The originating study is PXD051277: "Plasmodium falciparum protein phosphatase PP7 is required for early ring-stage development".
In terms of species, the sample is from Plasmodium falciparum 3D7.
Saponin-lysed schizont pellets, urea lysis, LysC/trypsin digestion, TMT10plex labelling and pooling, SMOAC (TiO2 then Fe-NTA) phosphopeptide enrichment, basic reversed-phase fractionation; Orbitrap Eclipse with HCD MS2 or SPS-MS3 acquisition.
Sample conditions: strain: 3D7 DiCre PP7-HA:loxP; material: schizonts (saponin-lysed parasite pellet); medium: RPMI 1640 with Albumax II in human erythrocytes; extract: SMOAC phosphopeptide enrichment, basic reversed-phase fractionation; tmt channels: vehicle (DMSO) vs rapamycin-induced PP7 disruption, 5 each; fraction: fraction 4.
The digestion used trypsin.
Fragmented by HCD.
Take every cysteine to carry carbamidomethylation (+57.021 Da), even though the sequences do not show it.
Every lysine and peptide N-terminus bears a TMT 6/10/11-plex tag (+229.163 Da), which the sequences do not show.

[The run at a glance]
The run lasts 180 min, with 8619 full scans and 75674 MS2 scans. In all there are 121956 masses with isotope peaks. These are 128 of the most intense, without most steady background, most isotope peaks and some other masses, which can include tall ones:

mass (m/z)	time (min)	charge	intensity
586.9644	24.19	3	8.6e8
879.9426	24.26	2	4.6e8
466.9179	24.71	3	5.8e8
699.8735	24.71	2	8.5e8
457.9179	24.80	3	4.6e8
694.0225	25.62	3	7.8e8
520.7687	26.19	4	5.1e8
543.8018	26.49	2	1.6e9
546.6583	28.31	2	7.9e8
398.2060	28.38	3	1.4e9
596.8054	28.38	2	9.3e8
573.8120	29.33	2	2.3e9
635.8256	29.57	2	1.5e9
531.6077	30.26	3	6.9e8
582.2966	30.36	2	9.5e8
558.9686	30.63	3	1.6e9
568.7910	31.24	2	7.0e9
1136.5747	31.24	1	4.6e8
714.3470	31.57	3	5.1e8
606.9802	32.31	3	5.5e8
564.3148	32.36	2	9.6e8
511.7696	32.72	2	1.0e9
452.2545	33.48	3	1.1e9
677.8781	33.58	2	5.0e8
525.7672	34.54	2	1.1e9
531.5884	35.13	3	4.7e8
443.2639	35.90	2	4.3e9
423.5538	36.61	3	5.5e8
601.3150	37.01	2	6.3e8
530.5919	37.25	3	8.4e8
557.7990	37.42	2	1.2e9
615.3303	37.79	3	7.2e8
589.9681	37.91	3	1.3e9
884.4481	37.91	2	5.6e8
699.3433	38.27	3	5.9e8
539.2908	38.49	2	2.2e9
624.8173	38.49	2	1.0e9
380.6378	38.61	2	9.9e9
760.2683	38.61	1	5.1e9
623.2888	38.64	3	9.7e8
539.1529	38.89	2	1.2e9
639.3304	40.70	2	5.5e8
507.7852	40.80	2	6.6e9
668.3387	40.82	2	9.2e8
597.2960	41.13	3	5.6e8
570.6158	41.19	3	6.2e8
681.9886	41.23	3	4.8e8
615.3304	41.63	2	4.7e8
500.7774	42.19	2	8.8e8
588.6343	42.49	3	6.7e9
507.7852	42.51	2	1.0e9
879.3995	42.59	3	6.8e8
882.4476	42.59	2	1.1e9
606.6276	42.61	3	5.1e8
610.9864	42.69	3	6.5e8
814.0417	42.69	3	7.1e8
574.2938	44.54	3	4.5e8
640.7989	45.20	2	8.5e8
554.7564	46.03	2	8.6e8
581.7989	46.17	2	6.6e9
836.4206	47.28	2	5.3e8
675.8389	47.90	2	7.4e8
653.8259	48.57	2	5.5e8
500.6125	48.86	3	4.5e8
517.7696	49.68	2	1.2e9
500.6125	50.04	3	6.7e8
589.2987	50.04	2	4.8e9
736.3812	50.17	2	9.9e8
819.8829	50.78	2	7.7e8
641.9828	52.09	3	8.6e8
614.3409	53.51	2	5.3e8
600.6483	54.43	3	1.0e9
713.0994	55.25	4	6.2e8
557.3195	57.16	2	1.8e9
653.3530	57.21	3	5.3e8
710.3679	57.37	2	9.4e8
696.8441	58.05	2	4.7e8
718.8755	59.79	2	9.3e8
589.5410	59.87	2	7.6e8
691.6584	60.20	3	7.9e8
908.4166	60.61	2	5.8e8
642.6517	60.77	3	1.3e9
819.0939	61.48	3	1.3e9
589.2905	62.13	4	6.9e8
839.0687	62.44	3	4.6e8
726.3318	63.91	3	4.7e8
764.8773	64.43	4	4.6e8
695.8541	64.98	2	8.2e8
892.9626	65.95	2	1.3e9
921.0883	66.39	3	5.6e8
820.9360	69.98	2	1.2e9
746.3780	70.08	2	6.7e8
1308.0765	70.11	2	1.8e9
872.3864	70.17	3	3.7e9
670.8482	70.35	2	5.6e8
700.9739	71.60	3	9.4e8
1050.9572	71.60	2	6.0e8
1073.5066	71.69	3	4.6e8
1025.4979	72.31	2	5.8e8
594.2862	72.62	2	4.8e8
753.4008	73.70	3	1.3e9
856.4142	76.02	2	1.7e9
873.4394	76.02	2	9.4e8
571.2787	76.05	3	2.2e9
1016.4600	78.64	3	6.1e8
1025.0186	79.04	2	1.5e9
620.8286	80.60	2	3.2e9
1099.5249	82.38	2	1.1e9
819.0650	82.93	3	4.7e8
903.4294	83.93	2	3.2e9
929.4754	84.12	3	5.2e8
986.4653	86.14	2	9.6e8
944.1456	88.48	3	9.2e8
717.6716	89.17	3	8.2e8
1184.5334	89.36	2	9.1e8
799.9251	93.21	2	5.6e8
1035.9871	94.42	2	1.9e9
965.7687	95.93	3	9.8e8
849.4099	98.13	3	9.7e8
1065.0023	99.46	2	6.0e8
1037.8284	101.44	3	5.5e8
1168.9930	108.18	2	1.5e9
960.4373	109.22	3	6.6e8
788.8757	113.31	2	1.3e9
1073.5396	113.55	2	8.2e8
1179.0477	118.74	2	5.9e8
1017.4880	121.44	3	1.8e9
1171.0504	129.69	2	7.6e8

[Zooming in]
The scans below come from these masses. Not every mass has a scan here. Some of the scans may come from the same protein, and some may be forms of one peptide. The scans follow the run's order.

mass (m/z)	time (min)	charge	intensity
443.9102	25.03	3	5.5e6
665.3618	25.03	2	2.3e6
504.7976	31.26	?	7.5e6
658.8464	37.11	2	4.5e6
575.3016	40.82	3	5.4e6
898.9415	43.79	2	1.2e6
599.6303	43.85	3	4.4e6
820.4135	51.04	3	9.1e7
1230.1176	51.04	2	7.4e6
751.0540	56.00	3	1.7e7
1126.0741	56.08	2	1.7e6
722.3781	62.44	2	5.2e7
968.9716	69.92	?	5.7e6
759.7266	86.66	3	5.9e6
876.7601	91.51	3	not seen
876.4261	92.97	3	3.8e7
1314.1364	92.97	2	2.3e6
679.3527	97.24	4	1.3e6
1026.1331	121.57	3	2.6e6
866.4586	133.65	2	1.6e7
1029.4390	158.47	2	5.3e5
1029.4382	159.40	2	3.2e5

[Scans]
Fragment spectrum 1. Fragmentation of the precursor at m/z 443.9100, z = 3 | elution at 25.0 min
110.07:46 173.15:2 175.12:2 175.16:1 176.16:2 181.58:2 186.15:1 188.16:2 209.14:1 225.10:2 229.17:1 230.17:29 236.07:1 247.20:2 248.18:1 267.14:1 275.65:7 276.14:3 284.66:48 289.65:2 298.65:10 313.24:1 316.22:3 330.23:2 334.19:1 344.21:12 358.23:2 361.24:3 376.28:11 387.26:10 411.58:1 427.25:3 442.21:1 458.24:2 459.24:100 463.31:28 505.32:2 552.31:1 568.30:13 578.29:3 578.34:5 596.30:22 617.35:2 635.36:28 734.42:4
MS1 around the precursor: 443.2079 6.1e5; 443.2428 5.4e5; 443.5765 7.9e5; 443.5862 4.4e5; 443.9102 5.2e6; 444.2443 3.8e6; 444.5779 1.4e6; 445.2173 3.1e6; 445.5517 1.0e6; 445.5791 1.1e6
Labelled peaks: 376.28 -> y1; 463.31 -> y2; 578.34 -> y3; 635.36 -> y4; 734.42 -> y5; 344.21 -> b1; 459.24 -> b2; 596.30 -> b3; 298.65 -> b3(2+); 617.35 -> y4-18; 442.21 -> b2-17; 578.29 -> b3-18; 289.65 -> b3-18(2+); 316.22 -> a1; 568.30 -> a3; 110.07 -> immonium H; 230.17 -> tag ion
What it could be:
- NDHVGDSK 99%
Source protein: Uncharacterized protein (PF3D7_1026600, Q8IJD6)

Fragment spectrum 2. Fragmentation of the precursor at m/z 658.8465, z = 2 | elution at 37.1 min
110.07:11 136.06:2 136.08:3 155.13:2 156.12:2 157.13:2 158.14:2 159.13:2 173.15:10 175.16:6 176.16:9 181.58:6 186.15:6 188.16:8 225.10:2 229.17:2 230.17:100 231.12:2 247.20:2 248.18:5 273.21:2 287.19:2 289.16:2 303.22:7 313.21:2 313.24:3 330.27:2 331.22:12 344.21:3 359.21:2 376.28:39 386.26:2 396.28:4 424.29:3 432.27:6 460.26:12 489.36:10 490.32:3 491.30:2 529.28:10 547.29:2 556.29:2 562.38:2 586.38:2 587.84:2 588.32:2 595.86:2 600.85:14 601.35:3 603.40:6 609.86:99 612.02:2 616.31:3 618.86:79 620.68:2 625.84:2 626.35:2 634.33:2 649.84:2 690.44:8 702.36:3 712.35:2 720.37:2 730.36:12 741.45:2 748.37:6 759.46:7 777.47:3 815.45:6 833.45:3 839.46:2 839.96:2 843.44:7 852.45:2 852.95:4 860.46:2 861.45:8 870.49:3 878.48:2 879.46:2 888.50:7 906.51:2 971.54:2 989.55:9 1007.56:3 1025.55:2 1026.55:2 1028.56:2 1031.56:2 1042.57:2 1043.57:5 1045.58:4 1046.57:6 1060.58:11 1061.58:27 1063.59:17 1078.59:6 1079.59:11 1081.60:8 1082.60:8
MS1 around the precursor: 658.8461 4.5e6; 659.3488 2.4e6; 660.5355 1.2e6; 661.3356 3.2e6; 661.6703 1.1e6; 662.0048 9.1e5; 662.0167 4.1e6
Labelled peaks: 376.28 -> y1; 489.36 -> y2; 603.40 -> y3; 690.44 -> y4; 331.22 -> b1; 460.26 -> b2; 586.38 -> y3-17; 759.46 -> y5-98; 888.50 -> y6-98; 529.28 -> b3-98; 616.31 -> b4-98; 730.36 -> b5-98; 843.44 -> b6-98; 303.22 -> a1; 432.27 -> a2; 609.86 -> parent-98(2+); 649.84 -> parent-18(2+); 230.17 -> tag ion
What it could be:
- TES(ph)SNIK 70%
- TESS(ph)NIK 20%
Too few site-determining ions to place the modification firmly.
Source protein: Uncharacterized protein (PF3D7_1026600, Q8IJD6)

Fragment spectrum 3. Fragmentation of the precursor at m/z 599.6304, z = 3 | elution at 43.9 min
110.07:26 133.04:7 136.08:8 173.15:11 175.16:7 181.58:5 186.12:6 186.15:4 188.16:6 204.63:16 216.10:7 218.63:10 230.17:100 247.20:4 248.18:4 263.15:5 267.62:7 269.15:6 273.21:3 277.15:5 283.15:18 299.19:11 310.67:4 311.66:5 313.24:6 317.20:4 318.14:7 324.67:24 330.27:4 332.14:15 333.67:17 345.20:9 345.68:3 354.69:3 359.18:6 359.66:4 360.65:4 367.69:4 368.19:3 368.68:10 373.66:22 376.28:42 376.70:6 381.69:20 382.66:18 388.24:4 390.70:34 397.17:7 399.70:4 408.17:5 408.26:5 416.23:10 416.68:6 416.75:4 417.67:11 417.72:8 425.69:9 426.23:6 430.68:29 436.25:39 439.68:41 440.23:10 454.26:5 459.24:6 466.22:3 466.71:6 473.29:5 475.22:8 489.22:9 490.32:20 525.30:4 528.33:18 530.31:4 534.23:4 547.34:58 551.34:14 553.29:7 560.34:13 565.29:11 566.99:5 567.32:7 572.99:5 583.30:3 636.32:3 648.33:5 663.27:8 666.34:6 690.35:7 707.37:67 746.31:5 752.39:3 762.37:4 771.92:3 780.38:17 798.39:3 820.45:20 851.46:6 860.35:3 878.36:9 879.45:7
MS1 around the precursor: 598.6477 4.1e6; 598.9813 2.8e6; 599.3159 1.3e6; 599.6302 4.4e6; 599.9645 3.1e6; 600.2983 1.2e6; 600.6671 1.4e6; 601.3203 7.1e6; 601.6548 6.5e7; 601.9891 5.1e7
Labelled peaks: 376.28 -> y1; 490.32 -> y2; 547.34 -> y3; 707.37 -> y4; 820.45 -> y5; 397.17 -> b1; 534.23 -> b2; 267.62 -> b2(2+); 663.27 -> b3; 332.14 -> b3(2+); 382.66 -> b4(2+); 878.36 -> b5; 439.68 -> b5(2+); 489.22 -> b6(2+); 473.29 -> y2-17; 530.31 -> y3-17; 690.35 -> y4-17; 345.68 -> y4-17(2+); 436.25 -> b2-98; 218.63 -> b2-98(2+); 565.29 -> b3-98; 283.15 -> b3-98(2+); 666.34 -> b4-98; 746.31 -> b4-18; 333.67 -> b4-98(2+); 373.66 -> b4-18(2+); 780.38 -> b5-98; 860.35 -> b5-18; 390.70 -> b5-98(2+); 430.68 -> b5-18(2+); 879.45 -> b6-98; 440.23 -> b6-98(2+); 216.10 -> int. TN; 110.07 -> immonium H; 133.04 -> immonium C(cam); 230.17 -> tag ion
What it could be:
- S(ph)HETNVLCGNK 99%
Source protein: Uncharacterized protein (PF3D7_1026600, Q8IJD6)

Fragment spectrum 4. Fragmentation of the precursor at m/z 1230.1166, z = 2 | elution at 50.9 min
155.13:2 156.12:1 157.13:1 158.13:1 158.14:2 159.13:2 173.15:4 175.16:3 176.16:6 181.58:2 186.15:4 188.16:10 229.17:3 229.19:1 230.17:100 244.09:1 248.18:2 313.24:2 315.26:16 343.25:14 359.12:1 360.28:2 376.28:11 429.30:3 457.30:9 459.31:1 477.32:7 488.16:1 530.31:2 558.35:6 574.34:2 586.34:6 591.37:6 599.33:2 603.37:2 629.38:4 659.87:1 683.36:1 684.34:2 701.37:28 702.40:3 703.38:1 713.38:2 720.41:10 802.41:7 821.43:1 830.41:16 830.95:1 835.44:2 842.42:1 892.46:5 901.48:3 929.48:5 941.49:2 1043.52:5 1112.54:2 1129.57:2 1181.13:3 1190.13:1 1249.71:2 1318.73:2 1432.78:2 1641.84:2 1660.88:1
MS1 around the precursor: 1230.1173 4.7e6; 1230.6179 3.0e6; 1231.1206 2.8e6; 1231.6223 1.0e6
Labelled peaks: 376.28 -> y1; 477.32 -> y2; 591.37 -> y3; 720.41 -> y4; 835.44 -> y5; 892.46 -> y6; 1249.71 -> y7; 343.25 -> b1; 457.30 -> b2; 586.34 -> b3; 701.37 -> b4; 830.41 -> b5; 929.48 -> b6; 1043.52 -> b7; 459.31 -> y2-18; 574.34 -> y3-17; 702.40 -> y4-18; 703.38 -> y4-17; 1318.73 -> y8-98; 659.87 -> y8-98(2+); 1432.78 -> y9-98; 1660.88 -> y11-98; 830.95 -> y11-98(2+); 683.36 -> b4-18; 684.34 -> b4-17; 1112.54 -> b8-98; 1641.84 -> b11-98; 821.43 -> b11-98(2+); 315.26 -> a1; 429.30 -> a2; 558.35 -> a3; 802.41 -> a5; 901.48 -> a6; 1181.13 -> parent-98(2+); 244.09 -> int. NE; 359.12 -> int. NED; 488.16 -> int. NEDE; 530.31 -> int. KGD; 230.17 -> tag ion
What it could be:
- INEDEVNS(ph)KGDENTK 99%
Source protein: Uncharacterized protein (PF3D7_1026600, Q8IJD6)

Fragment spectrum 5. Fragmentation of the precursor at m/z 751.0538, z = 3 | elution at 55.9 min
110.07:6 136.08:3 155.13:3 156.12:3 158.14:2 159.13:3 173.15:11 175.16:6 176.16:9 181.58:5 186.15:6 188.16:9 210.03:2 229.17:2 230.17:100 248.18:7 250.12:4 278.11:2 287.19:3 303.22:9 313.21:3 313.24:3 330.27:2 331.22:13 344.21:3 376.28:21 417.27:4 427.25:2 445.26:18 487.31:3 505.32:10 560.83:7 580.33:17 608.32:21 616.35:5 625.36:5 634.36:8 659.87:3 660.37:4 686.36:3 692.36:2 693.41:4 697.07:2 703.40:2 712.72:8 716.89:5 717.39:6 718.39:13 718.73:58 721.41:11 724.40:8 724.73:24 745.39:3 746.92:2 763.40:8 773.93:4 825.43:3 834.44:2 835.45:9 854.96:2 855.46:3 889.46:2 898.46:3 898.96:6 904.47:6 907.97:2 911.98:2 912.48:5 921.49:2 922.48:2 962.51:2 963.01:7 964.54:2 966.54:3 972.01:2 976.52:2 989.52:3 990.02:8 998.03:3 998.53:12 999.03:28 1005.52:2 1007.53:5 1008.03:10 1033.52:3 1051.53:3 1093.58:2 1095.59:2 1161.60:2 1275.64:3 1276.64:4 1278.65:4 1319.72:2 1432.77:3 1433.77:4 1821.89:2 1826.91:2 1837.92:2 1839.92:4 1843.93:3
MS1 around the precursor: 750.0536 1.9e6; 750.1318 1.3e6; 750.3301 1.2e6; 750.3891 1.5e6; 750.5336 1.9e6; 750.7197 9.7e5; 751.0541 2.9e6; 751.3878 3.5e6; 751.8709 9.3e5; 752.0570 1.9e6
Labelled peaks: 376.28 -> y1; 505.32 -> y2; 634.36 -> y3; 763.40 -> y4; 560.83 -> y5(2+); 625.36 -> y6(2+); 331.22 -> b1; 445.26 -> b2; 608.32 -> b3; 721.41 -> b4; 835.45 -> b5; 487.31 -> y2-18; 616.35 -> y3-18; 745.39 -> y4-18; 659.87 -> y7-98(2+); 1432.77 -> y8-98; 716.89 -> y8-98(2+); 854.96 -> y10-98(2+); 911.98 -> y11-98(2+); 427.25 -> b2-18; 703.40 -> b4-18; 904.47 -> b6-98; 1033.52 -> b7-98; 889.46 -> b11-98(2+); 303.22 -> a1; 417.27 -> a2; 580.33 -> a3; 693.41 -> a4; 718.39 -> parent-98(3+); 136.08 -> immonium Y; 230.17 -> tag ion; 660.37 -> y7-98(2+)+i; 717.39 -> y8-98(2+)+i; 855.46 -> y10-98(2+)+i; 1433.77 -> y8-98+i
What it could be:
- TNYINS(ph)EKEEEK 99%
Source protein: Uncharacterized protein (PF3D7_1026600, Q8IJD6)

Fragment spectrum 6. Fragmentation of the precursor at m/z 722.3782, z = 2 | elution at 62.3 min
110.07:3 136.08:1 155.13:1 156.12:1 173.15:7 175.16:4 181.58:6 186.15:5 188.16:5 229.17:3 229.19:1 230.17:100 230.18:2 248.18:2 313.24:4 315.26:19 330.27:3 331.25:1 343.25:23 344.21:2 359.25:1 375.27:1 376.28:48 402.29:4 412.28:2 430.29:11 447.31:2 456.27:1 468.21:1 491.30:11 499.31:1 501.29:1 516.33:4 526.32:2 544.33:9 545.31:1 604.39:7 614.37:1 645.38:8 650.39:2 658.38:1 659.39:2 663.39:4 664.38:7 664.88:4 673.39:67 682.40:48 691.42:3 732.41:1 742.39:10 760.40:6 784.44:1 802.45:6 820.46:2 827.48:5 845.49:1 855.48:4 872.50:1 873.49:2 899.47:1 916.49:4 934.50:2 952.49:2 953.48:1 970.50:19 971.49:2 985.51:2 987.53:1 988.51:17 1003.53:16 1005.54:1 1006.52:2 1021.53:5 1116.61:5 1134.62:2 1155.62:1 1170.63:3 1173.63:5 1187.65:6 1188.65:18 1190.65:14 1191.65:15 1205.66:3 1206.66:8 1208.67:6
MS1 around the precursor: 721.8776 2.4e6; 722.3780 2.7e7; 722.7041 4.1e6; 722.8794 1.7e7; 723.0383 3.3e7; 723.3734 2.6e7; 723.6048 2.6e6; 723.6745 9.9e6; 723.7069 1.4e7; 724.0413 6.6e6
Labelled peaks: 376.28 -> y1; 491.30 -> y2; 604.39 -> y3; 343.25 -> b1; 430.29 -> b2; 544.33 -> b3; 359.25 -> y1-17; 802.45 -> y5-98; 916.49 -> y6-98; 1003.53 -> y7-98; 412.28 -> b2-18; 526.32 -> b3-18; 742.39 -> b5-98; 855.48 -> b6-98; 970.50 -> b7-98; 315.26 -> a1; 402.29 -> a2; 516.33 -> a3; 673.39 -> parent-98(2+); 230.17 -> tag ion
What it could be:
- LSNES(ph)IDK 65%
- LS(ph)NESIDK 35%
Too few site-determining ions to place the modification firmly.
Source protein: Uncharacterized protein (PF3D7_1026600, Q8IJD6)

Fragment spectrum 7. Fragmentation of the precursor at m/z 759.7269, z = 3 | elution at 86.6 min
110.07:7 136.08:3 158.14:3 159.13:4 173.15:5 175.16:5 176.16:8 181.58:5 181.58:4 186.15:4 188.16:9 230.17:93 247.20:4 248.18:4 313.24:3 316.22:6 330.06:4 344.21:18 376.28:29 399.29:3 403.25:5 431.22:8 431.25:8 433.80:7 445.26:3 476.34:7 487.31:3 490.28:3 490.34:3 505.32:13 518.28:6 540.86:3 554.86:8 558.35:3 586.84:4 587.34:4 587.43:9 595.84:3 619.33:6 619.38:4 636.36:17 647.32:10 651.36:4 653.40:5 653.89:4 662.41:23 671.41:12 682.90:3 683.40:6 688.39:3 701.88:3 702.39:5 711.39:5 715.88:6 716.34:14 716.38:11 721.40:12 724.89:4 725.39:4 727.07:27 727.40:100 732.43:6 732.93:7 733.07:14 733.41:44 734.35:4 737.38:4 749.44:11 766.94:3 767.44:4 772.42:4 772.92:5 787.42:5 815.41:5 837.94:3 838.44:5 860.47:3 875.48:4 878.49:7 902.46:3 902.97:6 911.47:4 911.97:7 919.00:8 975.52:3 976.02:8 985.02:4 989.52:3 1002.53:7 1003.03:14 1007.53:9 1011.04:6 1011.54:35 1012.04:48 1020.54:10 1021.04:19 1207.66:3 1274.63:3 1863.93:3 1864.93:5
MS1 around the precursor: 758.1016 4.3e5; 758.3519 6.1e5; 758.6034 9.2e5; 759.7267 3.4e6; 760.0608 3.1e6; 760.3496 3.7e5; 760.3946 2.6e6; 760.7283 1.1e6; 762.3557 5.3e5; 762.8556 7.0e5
Labelled peaks: 376.28 -> y1; 505.32 -> y2; 636.36 -> y3; 749.44 -> y4; 878.49 -> y5; 1007.53 -> y6; 682.90 -> y7(2+); 732.43 -> y8(2+); 344.21 -> b1; 431.25 -> b2; 518.28 -> b3; 647.32 -> b4; 487.31 -> y2-18; 860.47 -> y5-18; 989.52 -> y6-18; 766.94 -> y9-98(2+); 716.34 -> b5-98; 815.41 -> b6-98; 586.84 -> b7-98(2+); 651.36 -> b8-98(2+); 715.88 -> b9-98(2+); 772.42 -> b10-98(2+); 837.94 -> b11-98(2+); 902.46 -> b12-98(2+); 316.22 -> a1; 403.25 -> a2; 490.28 -> a3; 619.33 -> a4; 727.07 -> parent-98(3+); 230.17 -> tag ion; 587.34 -> b7-98(2+)+i; 716.38 -> b9-98(2+)+i; 732.93 -> y8(2+)+i; 767.44 -> y9-98(2+)+i; 772.92 -> b10-98(2+)+i; 838.44 -> b11-98(2+)+i; 902.97 -> b12-98(2+)+i
What it could be:
- NSSES(ph)VKEEIMEK 99%
Source protein: Uncharacterized protein (PF3D7_1026600, Q8IJD6)

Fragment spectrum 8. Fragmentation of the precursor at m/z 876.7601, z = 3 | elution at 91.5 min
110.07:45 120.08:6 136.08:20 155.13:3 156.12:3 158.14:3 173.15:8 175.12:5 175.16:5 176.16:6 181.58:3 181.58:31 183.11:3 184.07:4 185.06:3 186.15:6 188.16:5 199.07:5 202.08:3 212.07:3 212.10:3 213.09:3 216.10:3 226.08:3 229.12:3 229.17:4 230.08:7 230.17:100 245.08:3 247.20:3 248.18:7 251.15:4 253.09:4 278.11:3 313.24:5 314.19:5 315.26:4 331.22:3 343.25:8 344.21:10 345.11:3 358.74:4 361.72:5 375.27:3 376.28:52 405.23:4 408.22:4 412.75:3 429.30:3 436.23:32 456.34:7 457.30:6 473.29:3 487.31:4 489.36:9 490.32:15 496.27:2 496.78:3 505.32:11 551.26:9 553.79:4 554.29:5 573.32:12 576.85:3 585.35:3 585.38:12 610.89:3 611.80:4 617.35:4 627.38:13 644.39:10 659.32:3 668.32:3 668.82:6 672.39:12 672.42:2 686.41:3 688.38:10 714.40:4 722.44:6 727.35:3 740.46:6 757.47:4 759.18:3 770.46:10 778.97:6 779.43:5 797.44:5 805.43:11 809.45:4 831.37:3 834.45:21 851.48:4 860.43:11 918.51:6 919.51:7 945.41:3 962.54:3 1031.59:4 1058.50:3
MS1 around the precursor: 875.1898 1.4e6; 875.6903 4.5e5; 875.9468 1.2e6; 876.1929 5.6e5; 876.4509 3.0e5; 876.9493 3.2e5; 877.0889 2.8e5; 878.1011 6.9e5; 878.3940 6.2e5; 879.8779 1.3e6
Labelled peaks: 376.28 -> y1; 505.32 -> y2; 805.43 -> y5; 918.51 -> y6; 1031.59 -> y7; 343.25 -> b1; 456.34 -> b2; 585.38 -> b3; 722.44 -> b4; 361.72 -> b4(2+); 851.48 -> b5; 487.31 -> y2-18; 496.27 -> b7-98(2+); 553.79 -> b8-98(2+); 668.32 -> b10-98(2+); 315.26 -> a1; 345.11 -> int. DDN; 110.07 -> immonium H; 136.08 -> immonium Y; 230.17 -> tag ion; 496.78 -> b7-98(2+)+i; 554.29 -> b8-98(2+)+i; 668.82 -> b10-98(2+)+i; 919.51 -> y6+i
What it could be:
- IIEHEGT(ph)DDNYILGNEEK at M+1 98%
Source protein: Uncharacterized protein (PF3D7_1026600, Q8IJD6)

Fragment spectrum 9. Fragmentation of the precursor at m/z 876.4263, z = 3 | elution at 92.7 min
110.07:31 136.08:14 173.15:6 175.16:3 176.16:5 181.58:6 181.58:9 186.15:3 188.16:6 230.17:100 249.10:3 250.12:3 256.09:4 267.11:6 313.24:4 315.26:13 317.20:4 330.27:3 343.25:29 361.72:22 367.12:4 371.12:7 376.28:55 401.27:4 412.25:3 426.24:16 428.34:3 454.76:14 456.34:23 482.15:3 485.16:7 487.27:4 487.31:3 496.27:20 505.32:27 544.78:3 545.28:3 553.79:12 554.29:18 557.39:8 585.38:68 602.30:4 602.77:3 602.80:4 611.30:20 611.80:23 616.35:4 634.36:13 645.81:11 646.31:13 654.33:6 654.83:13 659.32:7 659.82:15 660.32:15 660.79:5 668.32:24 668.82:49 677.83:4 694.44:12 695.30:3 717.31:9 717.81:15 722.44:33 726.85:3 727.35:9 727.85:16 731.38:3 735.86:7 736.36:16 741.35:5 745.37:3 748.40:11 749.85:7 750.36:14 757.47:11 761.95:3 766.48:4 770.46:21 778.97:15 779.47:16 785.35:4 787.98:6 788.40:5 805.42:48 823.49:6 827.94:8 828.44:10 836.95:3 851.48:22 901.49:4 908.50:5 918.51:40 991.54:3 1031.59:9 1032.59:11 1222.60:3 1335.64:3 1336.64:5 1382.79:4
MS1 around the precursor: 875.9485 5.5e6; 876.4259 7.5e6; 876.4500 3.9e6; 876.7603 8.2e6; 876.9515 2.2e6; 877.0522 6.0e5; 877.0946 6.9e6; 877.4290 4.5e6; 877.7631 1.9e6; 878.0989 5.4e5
Labelled peaks: 376.28 -> y1; 505.32 -> y2; 634.36 -> y3; 748.40 -> y4; 805.42 -> y5; 918.51 -> y6; 1031.59 -> y7; 343.25 -> b1; 456.34 -> b2; 585.38 -> b3; 722.44 -> b4; 361.72 -> b4(2+); 851.48 -> b5; 426.24 -> b5(2+); 908.50 -> b6; 454.76 -> b6(2+); 602.77 -> b8(2+); 717.31 -> b10(2+); 487.31 -> y2-18; 616.35 -> y3-18; 731.38 -> y4-17; 788.40 -> y5-17; 901.49 -> y6-17; 991.54 -> b7-98; 496.27 -> b7-98(2+); 553.79 -> b8-98(2+); 611.30 -> b9-98(2+); 1335.64 -> b10-98; 668.32 -> b10-98(2+); 749.85 -> b11-98(2+); 315.26 -> a1; 428.34 -> a2; 557.39 -> a3; 694.44 -> a4; 823.49 -> a5; 249.10 -> int. EH-18; 267.11 -> int. EH; 110.07 -> immonium H; 136.08 -> immonium Y; 230.17 -> tag ion; 611.80 -> b9-98(2+)+i; 717.81 -> b10(2+)+i; 1032.59 -> y7+i; 1336.64 -> b10-98+i
What it could be:
- IIEHEGT(ph)DDNYILGNEEK 99%
Source protein: Uncharacterized protein (PF3D7_1026600, Q8IJD6)

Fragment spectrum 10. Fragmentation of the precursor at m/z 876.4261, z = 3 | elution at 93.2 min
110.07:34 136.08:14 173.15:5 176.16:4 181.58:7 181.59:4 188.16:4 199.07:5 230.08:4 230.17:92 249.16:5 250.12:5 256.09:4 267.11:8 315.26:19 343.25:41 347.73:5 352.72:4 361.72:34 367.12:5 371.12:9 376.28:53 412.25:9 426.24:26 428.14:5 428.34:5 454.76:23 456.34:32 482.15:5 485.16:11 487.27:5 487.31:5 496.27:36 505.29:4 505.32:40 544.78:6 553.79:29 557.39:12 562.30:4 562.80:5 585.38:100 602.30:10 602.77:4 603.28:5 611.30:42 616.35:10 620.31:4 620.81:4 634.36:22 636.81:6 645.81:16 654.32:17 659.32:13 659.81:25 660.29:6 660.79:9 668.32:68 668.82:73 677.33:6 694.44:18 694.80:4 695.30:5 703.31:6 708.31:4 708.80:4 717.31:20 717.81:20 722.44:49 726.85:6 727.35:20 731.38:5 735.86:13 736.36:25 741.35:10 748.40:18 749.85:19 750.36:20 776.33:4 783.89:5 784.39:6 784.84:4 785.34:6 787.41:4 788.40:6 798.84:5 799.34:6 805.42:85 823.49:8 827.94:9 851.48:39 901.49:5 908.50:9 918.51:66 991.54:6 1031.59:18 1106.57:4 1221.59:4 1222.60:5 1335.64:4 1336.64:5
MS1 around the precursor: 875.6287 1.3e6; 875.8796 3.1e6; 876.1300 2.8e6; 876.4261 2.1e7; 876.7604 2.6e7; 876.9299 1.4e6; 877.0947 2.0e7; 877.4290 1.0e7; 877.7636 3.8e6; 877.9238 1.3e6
Same precursor as scan 9. Shared peaks include that scan's b10(2+), y1, y2, y3, y4, y5, y6 and y7.
Labelled peaks: 376.28 -> y1; 505.32 -> y2; 634.36 -> y3; 748.40 -> y4; 805.42 -> y5; 918.51 -> y6; 1031.59 -> y7; 343.25 -> b1; 456.34 -> b2; 585.38 -> b3; 722.44 -> b4; 361.72 -> b4(2+); 851.48 -> b5; 426.24 -> b5(2+); 908.50 -> b6; 454.76 -> b6(2+); 602.77 -> b8(2+); 660.29 -> b9(2+); 717.31 -> b10(2+); 798.84 -> b11(2+); 487.31 -> y2-18; 616.35 -> y3-18; 731.38 -> y4-17; 787.41 -> y5-18; 788.40 -> y5-17; 901.49 -> y6-17; 352.72 -> b4-18(2+); 991.54 -> b7-98; 496.27 -> b7-98(2+); 1106.57 -> b8-98; 553.79 -> b8-98(2+); 1221.59 -> b9-98; 611.30 -> b9-98(2+); 1335.64 -> b10-98; 668.32 -> b10-98(2+); 708.31 -> b10-18(2+); 708.80 -> b10-17(2+); 749.85 -> b11-98(2+); 315.26 -> a1; 428.34 -> a2; 557.39 -> a3; 694.44 -> a4; 823.49 -> a5; 230.08 -> int. DN; 267.11 -> int. EH; 110.07 -> immonium H; 136.08 -> immonium Y; 230.17 -> tag ion; 603.28 -> b8(2+)+i; 660.79 -> b9(2+)+i; 668.82 -> b10-98(2+)+i; 717.81 -> b10(2+)+i; 750.36 -> b11-98(2+)+i; 799.34 -> b11(2+)+i; 1222.60 -> b9-98+i; 1336.64 -> b10-98+i
What it could be:
- IIEHEGT(ph)DDNYILGNEEK 99%
Source protein: Uncharacterized protein (PF3D7_1026600, Q8IJD6)

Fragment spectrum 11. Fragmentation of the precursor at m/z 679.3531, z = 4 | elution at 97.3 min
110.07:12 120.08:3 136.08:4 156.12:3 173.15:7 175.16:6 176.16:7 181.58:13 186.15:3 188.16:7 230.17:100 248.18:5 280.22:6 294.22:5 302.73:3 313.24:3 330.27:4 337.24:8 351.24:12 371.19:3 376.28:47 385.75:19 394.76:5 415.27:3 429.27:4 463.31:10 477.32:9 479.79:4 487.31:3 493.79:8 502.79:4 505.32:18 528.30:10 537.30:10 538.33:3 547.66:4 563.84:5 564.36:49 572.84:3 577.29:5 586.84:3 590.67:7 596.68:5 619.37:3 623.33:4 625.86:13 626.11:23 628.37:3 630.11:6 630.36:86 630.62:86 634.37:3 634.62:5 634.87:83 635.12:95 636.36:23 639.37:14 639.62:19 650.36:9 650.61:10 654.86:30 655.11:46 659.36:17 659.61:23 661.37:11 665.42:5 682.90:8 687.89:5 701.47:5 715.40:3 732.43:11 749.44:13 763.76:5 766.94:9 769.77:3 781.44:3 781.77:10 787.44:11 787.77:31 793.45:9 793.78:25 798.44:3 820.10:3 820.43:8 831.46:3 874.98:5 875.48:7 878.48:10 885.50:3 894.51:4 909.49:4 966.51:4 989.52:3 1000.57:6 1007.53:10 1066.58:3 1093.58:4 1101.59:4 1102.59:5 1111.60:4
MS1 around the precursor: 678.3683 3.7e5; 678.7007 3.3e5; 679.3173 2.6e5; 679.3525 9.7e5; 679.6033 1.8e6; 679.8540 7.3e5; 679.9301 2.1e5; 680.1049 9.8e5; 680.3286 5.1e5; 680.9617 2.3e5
Compared with scan 7, this peptide measures about 437.22 Da heavier. The peaks in common include that scan's y1, y2, y3, y4, y5, y6, y7(2+) and y8(2+).
Labelled peaks: 376.28 -> y1; 505.32 -> y2; 636.36 -> y3; 749.44 -> y4; 878.48 -> y5; 1007.53 -> y6; 682.90 -> y7(2+); 732.43 -> y8(2+); 294.22 -> b1(2+); 701.47 -> b2; 351.24 -> b2(2+); 487.31 -> y2-18; 989.52 -> y6-18; 766.94 -> y9-98(2+); 831.46 -> y10-98(2+); 874.98 -> y11-98(2+); 385.75 -> b3-98(2+); 429.27 -> b4-98(2+); 493.79 -> b5-98(2+); 577.29 -> b6-98(2+); 654.86 -> parent-98(4+); 230.17 -> tag ion; 655.11 -> parent-98(4+)+i; 875.48 -> y11-98(2+)+i
What it could be:
- KNS(ph)SES(ph)VKEEIMEK 80%
- KNSS(ph)ES(ph)VKEEIMEK 15%
Too few site-determining ions to place the modification firmly.
Source protein: Uncharacterized protein (PF3D7_1026600, Q8IJD6)

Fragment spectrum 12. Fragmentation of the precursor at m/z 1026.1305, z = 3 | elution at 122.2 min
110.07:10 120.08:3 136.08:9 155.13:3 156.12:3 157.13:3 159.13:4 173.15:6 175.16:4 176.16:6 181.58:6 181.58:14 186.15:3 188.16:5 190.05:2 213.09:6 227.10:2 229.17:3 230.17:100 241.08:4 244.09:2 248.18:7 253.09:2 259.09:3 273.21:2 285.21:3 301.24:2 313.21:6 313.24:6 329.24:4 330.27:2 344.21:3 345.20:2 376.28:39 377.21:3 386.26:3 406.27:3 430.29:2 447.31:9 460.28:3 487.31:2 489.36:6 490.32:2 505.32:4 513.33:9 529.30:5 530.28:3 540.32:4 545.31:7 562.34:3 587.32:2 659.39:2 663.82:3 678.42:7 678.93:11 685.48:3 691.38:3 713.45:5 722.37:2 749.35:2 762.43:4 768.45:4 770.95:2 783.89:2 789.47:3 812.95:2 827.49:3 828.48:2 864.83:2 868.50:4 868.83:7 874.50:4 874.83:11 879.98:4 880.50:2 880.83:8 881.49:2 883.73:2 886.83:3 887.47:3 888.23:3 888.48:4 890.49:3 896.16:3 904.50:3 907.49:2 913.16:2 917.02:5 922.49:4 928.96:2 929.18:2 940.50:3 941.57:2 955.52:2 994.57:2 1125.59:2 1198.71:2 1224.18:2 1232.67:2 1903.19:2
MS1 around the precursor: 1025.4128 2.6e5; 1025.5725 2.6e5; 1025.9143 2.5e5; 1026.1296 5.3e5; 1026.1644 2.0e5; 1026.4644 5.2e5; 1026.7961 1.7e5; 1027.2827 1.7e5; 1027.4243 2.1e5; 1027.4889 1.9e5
Labelled peaks: 376.28 -> y1; 513.33 -> y2; 713.45 -> y4; 828.48 -> y5; 941.57 -> y6; 678.42 -> y8(2+); 377.21 -> b1; 460.28 -> b2-64; 110.07 -> immonium H; 120.08 -> immonium F; 230.17 -> tag ion; 678.93 -> y8(2+)+i
What it could be:
- M(ox)FS(ph)S(ph)S(ph)TS(ph)IISDGKIDSIHK 10%
- M(ox)FS(ph)SS(ph)T(ph)S(ph)IISDGKIDSIHK 5%
- M(ox)FS(ph)SS(ph)TS(ph)IIS(ph)DGKIDSIHK 5%
- M(ox)FS(ph)S(ph)ST(ph)S(ph)IISDGKIDSIHK 5%
Too few site-determining ions to place the modification firmly.
Source protein: Uncharacterized protein (PF3D7_1026600, Q8IJD6), if the peptide is right

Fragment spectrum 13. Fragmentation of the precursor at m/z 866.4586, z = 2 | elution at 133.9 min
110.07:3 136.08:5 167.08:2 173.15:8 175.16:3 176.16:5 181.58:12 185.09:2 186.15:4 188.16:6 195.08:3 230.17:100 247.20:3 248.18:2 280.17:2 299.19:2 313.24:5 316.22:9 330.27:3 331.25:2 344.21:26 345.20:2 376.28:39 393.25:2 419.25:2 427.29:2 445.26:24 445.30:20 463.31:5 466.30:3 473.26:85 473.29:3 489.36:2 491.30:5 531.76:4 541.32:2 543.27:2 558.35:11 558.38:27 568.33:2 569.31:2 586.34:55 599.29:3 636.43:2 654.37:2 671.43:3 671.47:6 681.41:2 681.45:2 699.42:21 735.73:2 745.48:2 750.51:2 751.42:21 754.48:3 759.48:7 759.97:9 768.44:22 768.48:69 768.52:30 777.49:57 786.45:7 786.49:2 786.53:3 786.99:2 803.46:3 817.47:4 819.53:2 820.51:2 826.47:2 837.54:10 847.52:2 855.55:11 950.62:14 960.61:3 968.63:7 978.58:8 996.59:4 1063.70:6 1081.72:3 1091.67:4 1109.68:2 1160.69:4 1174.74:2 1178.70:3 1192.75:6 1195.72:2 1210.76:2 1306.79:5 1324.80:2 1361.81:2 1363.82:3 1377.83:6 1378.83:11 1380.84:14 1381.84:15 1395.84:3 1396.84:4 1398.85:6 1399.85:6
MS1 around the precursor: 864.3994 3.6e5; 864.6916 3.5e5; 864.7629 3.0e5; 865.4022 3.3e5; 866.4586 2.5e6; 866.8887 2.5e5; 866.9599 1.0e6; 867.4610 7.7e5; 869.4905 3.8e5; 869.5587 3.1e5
Labelled peaks: 376.28 -> y1; 543.27 -> y2; 344.21 -> b1; 473.26 -> b2; 586.34 -> b3; 699.42 -> b4; 445.30 -> y2-98; 558.38 -> y3-98; 671.47 -> y4-98; 768.52 -> y5-98; 568.33 -> b3-18; 569.31 -> b3-17; 681.41 -> b4-18; 768.44 -> b5-98; 978.58 -> b7-98; 1091.67 -> b8-98; 316.22 -> a1; 445.26 -> a2; 558.35 -> a3; 671.43 -> a4; 817.47 -> parent-98(2+); 230.17 -> tag ion
What it could be:
- NEIIS(ph)PLLS(ph)K 99%
Source protein: Uncharacterized protein (PF3D7_1026600, Q8IJD6)

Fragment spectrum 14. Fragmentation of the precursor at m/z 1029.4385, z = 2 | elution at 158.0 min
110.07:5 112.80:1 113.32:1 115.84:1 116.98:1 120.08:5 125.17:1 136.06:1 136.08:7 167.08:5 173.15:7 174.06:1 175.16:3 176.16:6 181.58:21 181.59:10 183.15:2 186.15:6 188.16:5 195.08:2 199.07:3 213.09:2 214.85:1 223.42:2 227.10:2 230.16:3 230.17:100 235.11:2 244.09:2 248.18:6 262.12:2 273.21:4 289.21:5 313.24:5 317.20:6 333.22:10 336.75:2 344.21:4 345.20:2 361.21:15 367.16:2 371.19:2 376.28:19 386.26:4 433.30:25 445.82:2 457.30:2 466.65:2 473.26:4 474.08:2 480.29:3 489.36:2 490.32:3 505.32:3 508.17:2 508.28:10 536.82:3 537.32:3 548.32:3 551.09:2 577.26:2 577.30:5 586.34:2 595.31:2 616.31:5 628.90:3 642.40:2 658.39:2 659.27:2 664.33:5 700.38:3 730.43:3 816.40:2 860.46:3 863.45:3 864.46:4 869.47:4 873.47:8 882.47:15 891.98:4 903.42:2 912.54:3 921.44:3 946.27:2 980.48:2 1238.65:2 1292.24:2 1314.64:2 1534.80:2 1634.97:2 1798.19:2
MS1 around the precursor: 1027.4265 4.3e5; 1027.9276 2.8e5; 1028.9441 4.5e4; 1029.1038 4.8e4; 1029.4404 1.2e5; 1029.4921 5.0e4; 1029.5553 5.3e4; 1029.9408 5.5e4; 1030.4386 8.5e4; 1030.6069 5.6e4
Labelled peaks: 376.28 -> y1; 433.30 -> y2; 548.32 -> y3; 361.21 -> b1; 508.28 -> b2; 595.31 -> b3; 730.43 -> y5-98; 577.30 -> b3-18; 664.33 -> b4-98; 333.22 -> a1; 480.29 -> a2; 120.08 -> immonium F; 230.17 -> tag ion
What it could be:
- MFSS(ph)S(ph)TSIIS(ph)DGK 25%
- MFSS(ph)STS(ph)IIS(ph)DGK 20%
- MFSS(ph)ST(ph)SIIS(ph)DGK 15%
- MFSSS(ph)TS(ph)IIS(ph)DGK 5%
Too few site-determining ions to place the modification firmly.
Source protein: Uncharacterized protein (PF3D7_1026600, Q8IJD6), if the peptide is right

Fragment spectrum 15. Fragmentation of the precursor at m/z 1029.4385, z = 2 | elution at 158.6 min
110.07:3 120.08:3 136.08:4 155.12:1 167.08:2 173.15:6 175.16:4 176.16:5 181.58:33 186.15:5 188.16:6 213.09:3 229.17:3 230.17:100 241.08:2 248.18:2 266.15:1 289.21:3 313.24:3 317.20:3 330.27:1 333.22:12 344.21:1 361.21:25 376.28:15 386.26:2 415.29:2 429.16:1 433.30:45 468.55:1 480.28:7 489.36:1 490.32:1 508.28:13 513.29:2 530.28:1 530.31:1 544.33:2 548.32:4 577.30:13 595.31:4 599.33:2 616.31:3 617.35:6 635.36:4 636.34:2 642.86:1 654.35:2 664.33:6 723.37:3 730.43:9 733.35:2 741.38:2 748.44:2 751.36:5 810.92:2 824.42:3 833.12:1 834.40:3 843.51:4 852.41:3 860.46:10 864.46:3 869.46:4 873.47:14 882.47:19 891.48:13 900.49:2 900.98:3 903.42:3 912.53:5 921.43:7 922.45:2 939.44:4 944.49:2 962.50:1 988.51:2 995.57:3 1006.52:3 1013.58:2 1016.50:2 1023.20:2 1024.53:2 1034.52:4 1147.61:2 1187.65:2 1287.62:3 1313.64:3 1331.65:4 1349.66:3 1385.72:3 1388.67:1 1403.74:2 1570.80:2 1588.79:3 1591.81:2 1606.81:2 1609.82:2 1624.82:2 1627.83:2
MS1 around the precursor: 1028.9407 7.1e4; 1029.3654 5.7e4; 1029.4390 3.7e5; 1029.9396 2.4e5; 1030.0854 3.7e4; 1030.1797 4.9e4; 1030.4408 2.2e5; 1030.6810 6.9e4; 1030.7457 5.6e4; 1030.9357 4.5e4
Labelled peaks: 376.28 -> y1; 433.30 -> y2; 548.32 -> y3; 361.21 -> b1; 508.28 -> b2; 595.31 -> b3; 415.29 -> y2-18; 530.31 -> y3-18; 617.35 -> y4-98; 730.43 -> y5-98; 843.51 -> y6-98; 577.30 -> b3-18; 664.33 -> b4-98; 751.36 -> b5-98; 852.41 -> b6-98; 333.22 -> a1; 480.28 -> a2; 120.08 -> immonium F; 230.17 -> tag ion
What it could be:
- MFSS(ph)STS(ph)IIS(ph)DGK 45%
- MFSSS(ph)TS(ph)IIS(ph)DGK 25%
- MFS(ph)SSTS(ph)IIS(ph)DGK 10%
- MFSSST(ph)S(ph)IIS(ph)DGK 5%
Too few site-determining ions to place the modification firmly.
Source protein: Uncharacterized protein (PF3D7_1026600, Q8IJD6)

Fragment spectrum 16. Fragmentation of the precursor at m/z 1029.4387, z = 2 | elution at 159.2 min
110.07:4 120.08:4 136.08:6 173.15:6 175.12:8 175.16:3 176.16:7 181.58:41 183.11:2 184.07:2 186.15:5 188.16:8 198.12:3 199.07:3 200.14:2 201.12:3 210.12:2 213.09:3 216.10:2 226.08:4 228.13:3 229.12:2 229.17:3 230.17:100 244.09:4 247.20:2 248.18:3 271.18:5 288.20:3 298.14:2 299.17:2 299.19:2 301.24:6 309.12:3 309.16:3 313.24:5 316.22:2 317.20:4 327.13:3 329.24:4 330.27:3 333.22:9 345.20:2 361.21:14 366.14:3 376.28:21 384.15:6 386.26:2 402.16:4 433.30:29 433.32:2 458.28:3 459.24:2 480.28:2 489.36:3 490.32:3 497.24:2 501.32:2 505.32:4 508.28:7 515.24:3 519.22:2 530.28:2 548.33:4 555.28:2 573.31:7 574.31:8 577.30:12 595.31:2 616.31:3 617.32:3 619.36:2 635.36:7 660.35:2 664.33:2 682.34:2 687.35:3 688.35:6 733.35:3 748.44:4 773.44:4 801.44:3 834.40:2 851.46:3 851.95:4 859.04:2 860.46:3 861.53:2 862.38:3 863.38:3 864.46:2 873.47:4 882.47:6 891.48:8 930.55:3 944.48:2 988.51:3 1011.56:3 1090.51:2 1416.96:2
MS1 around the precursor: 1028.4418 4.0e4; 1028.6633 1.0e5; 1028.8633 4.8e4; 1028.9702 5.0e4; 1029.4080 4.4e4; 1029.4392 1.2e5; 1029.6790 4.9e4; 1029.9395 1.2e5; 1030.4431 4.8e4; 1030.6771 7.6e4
Labelled peaks: 376.28 -> y1; 433.30 -> y2; 548.33 -> y3; 635.36 -> y4; 748.44 -> y5; 861.53 -> y6; 361.21 -> b1; 508.28 -> b2; 595.31 -> b3; 682.34 -> b4; 930.55 -> y7-98; 577.30 -> b3-18; 664.33 -> b4-18; 333.22 -> a1; 480.28 -> a2; 120.08 -> immonium F; 230.17 -> tag ion
What it could be:
- MFSSS(ph)T(ph)S(ph)IISDGK 65%
- MFSS(ph)S(ph)TS(ph)IISDGK 15%
- MFSS(ph)ST(ph)S(ph)IISDGK 5%
Too few site-determining ions to place the modification firmly.
Source protein: Uncharacterized protein (PF3D7_1026600, Q8IJD6)

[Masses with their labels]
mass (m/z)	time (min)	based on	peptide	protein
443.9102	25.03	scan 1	NDHVGDSK	Uncharacterized protein (Q8IJD6)
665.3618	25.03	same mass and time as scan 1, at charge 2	NDHVGDSK	Uncharacterized protein (Q8IJD6)
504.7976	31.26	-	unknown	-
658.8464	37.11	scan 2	TES(ph)SNIK (site uncertain)	Uncharacterized protein (Q8IJD6)
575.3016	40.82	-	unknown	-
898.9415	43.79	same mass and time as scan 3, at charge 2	S(ph)HETNVLCGNK	Uncharacterized protein (Q8IJD6)
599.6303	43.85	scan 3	S(ph)HETNVLCGNK	Uncharacterized protein (Q8IJD6)
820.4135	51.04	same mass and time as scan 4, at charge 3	INEDEVNS(ph)KGDENTK	Uncharacterized protein (Q8IJD6)
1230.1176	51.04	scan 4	INEDEVNS(ph)KGDENTK	Uncharacterized protein (Q8IJD6)
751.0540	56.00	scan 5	TNYINS(ph)EKEEEK	Uncharacterized protein (Q8IJD6)
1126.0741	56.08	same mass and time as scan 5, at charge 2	TNYINS(ph)EKEEEK	Uncharacterized protein (Q8IJD6)
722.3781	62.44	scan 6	LSNES(ph)IDK (site uncertain)	Uncharacterized protein (Q8IJD6)
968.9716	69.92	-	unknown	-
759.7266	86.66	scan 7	NSSES(ph)VKEEIMEK	Uncharacterized protein (Q8IJD6)
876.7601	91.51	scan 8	IIEHEGT(ph)DDNYILGNEEK at M+1	Uncharacterized protein (Q8IJD6)
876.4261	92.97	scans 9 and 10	IIEHEGT(ph)DDNYILGNEEK	Uncharacterized protein (Q8IJD6)
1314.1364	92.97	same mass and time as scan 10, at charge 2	IIEHEGT(ph)DDNYILGNEEK	Uncharacterized protein (Q8IJD6)
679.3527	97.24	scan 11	KNS(ph)SES(ph)VKEEIMEK (site uncertain)	Uncharacterized protein (Q8IJD6)
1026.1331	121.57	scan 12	M(ox)FS(ph)S(ph)S(ph)TS(ph)IISDGKIDSIHK (only a guess)	Uncharacterized protein (Q8IJD6), if the peptide is right
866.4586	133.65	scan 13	NEIIS(ph)PLLS(ph)K	Uncharacterized protein (Q8IJD6)
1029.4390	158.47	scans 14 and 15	MFSS(ph)STS(ph)IIS(ph)DGK (site uncertain)	Uncharacterized protein (Q8IJD6)
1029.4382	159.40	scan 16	MFSSS(ph)T(ph)S(ph)IISDGK (site uncertain)	Uncharacterized protein (Q8IJD6)

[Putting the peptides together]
- Scans 1, 2, 3, 4, 5, 6, 7, 8, 9, 10, 11, 13, 15 and 16: 11 peptides of Uncharacterized protein (PF3D7_1026600, Q8IJD6). These scans cover residues 137-146, 390-407, 423-433, 696-703, 966-977, 1048-1062, 1080-1093, 1187-1201 and 1260-1272 of its 1692 residues. Scans 12 and 14 may belong here too.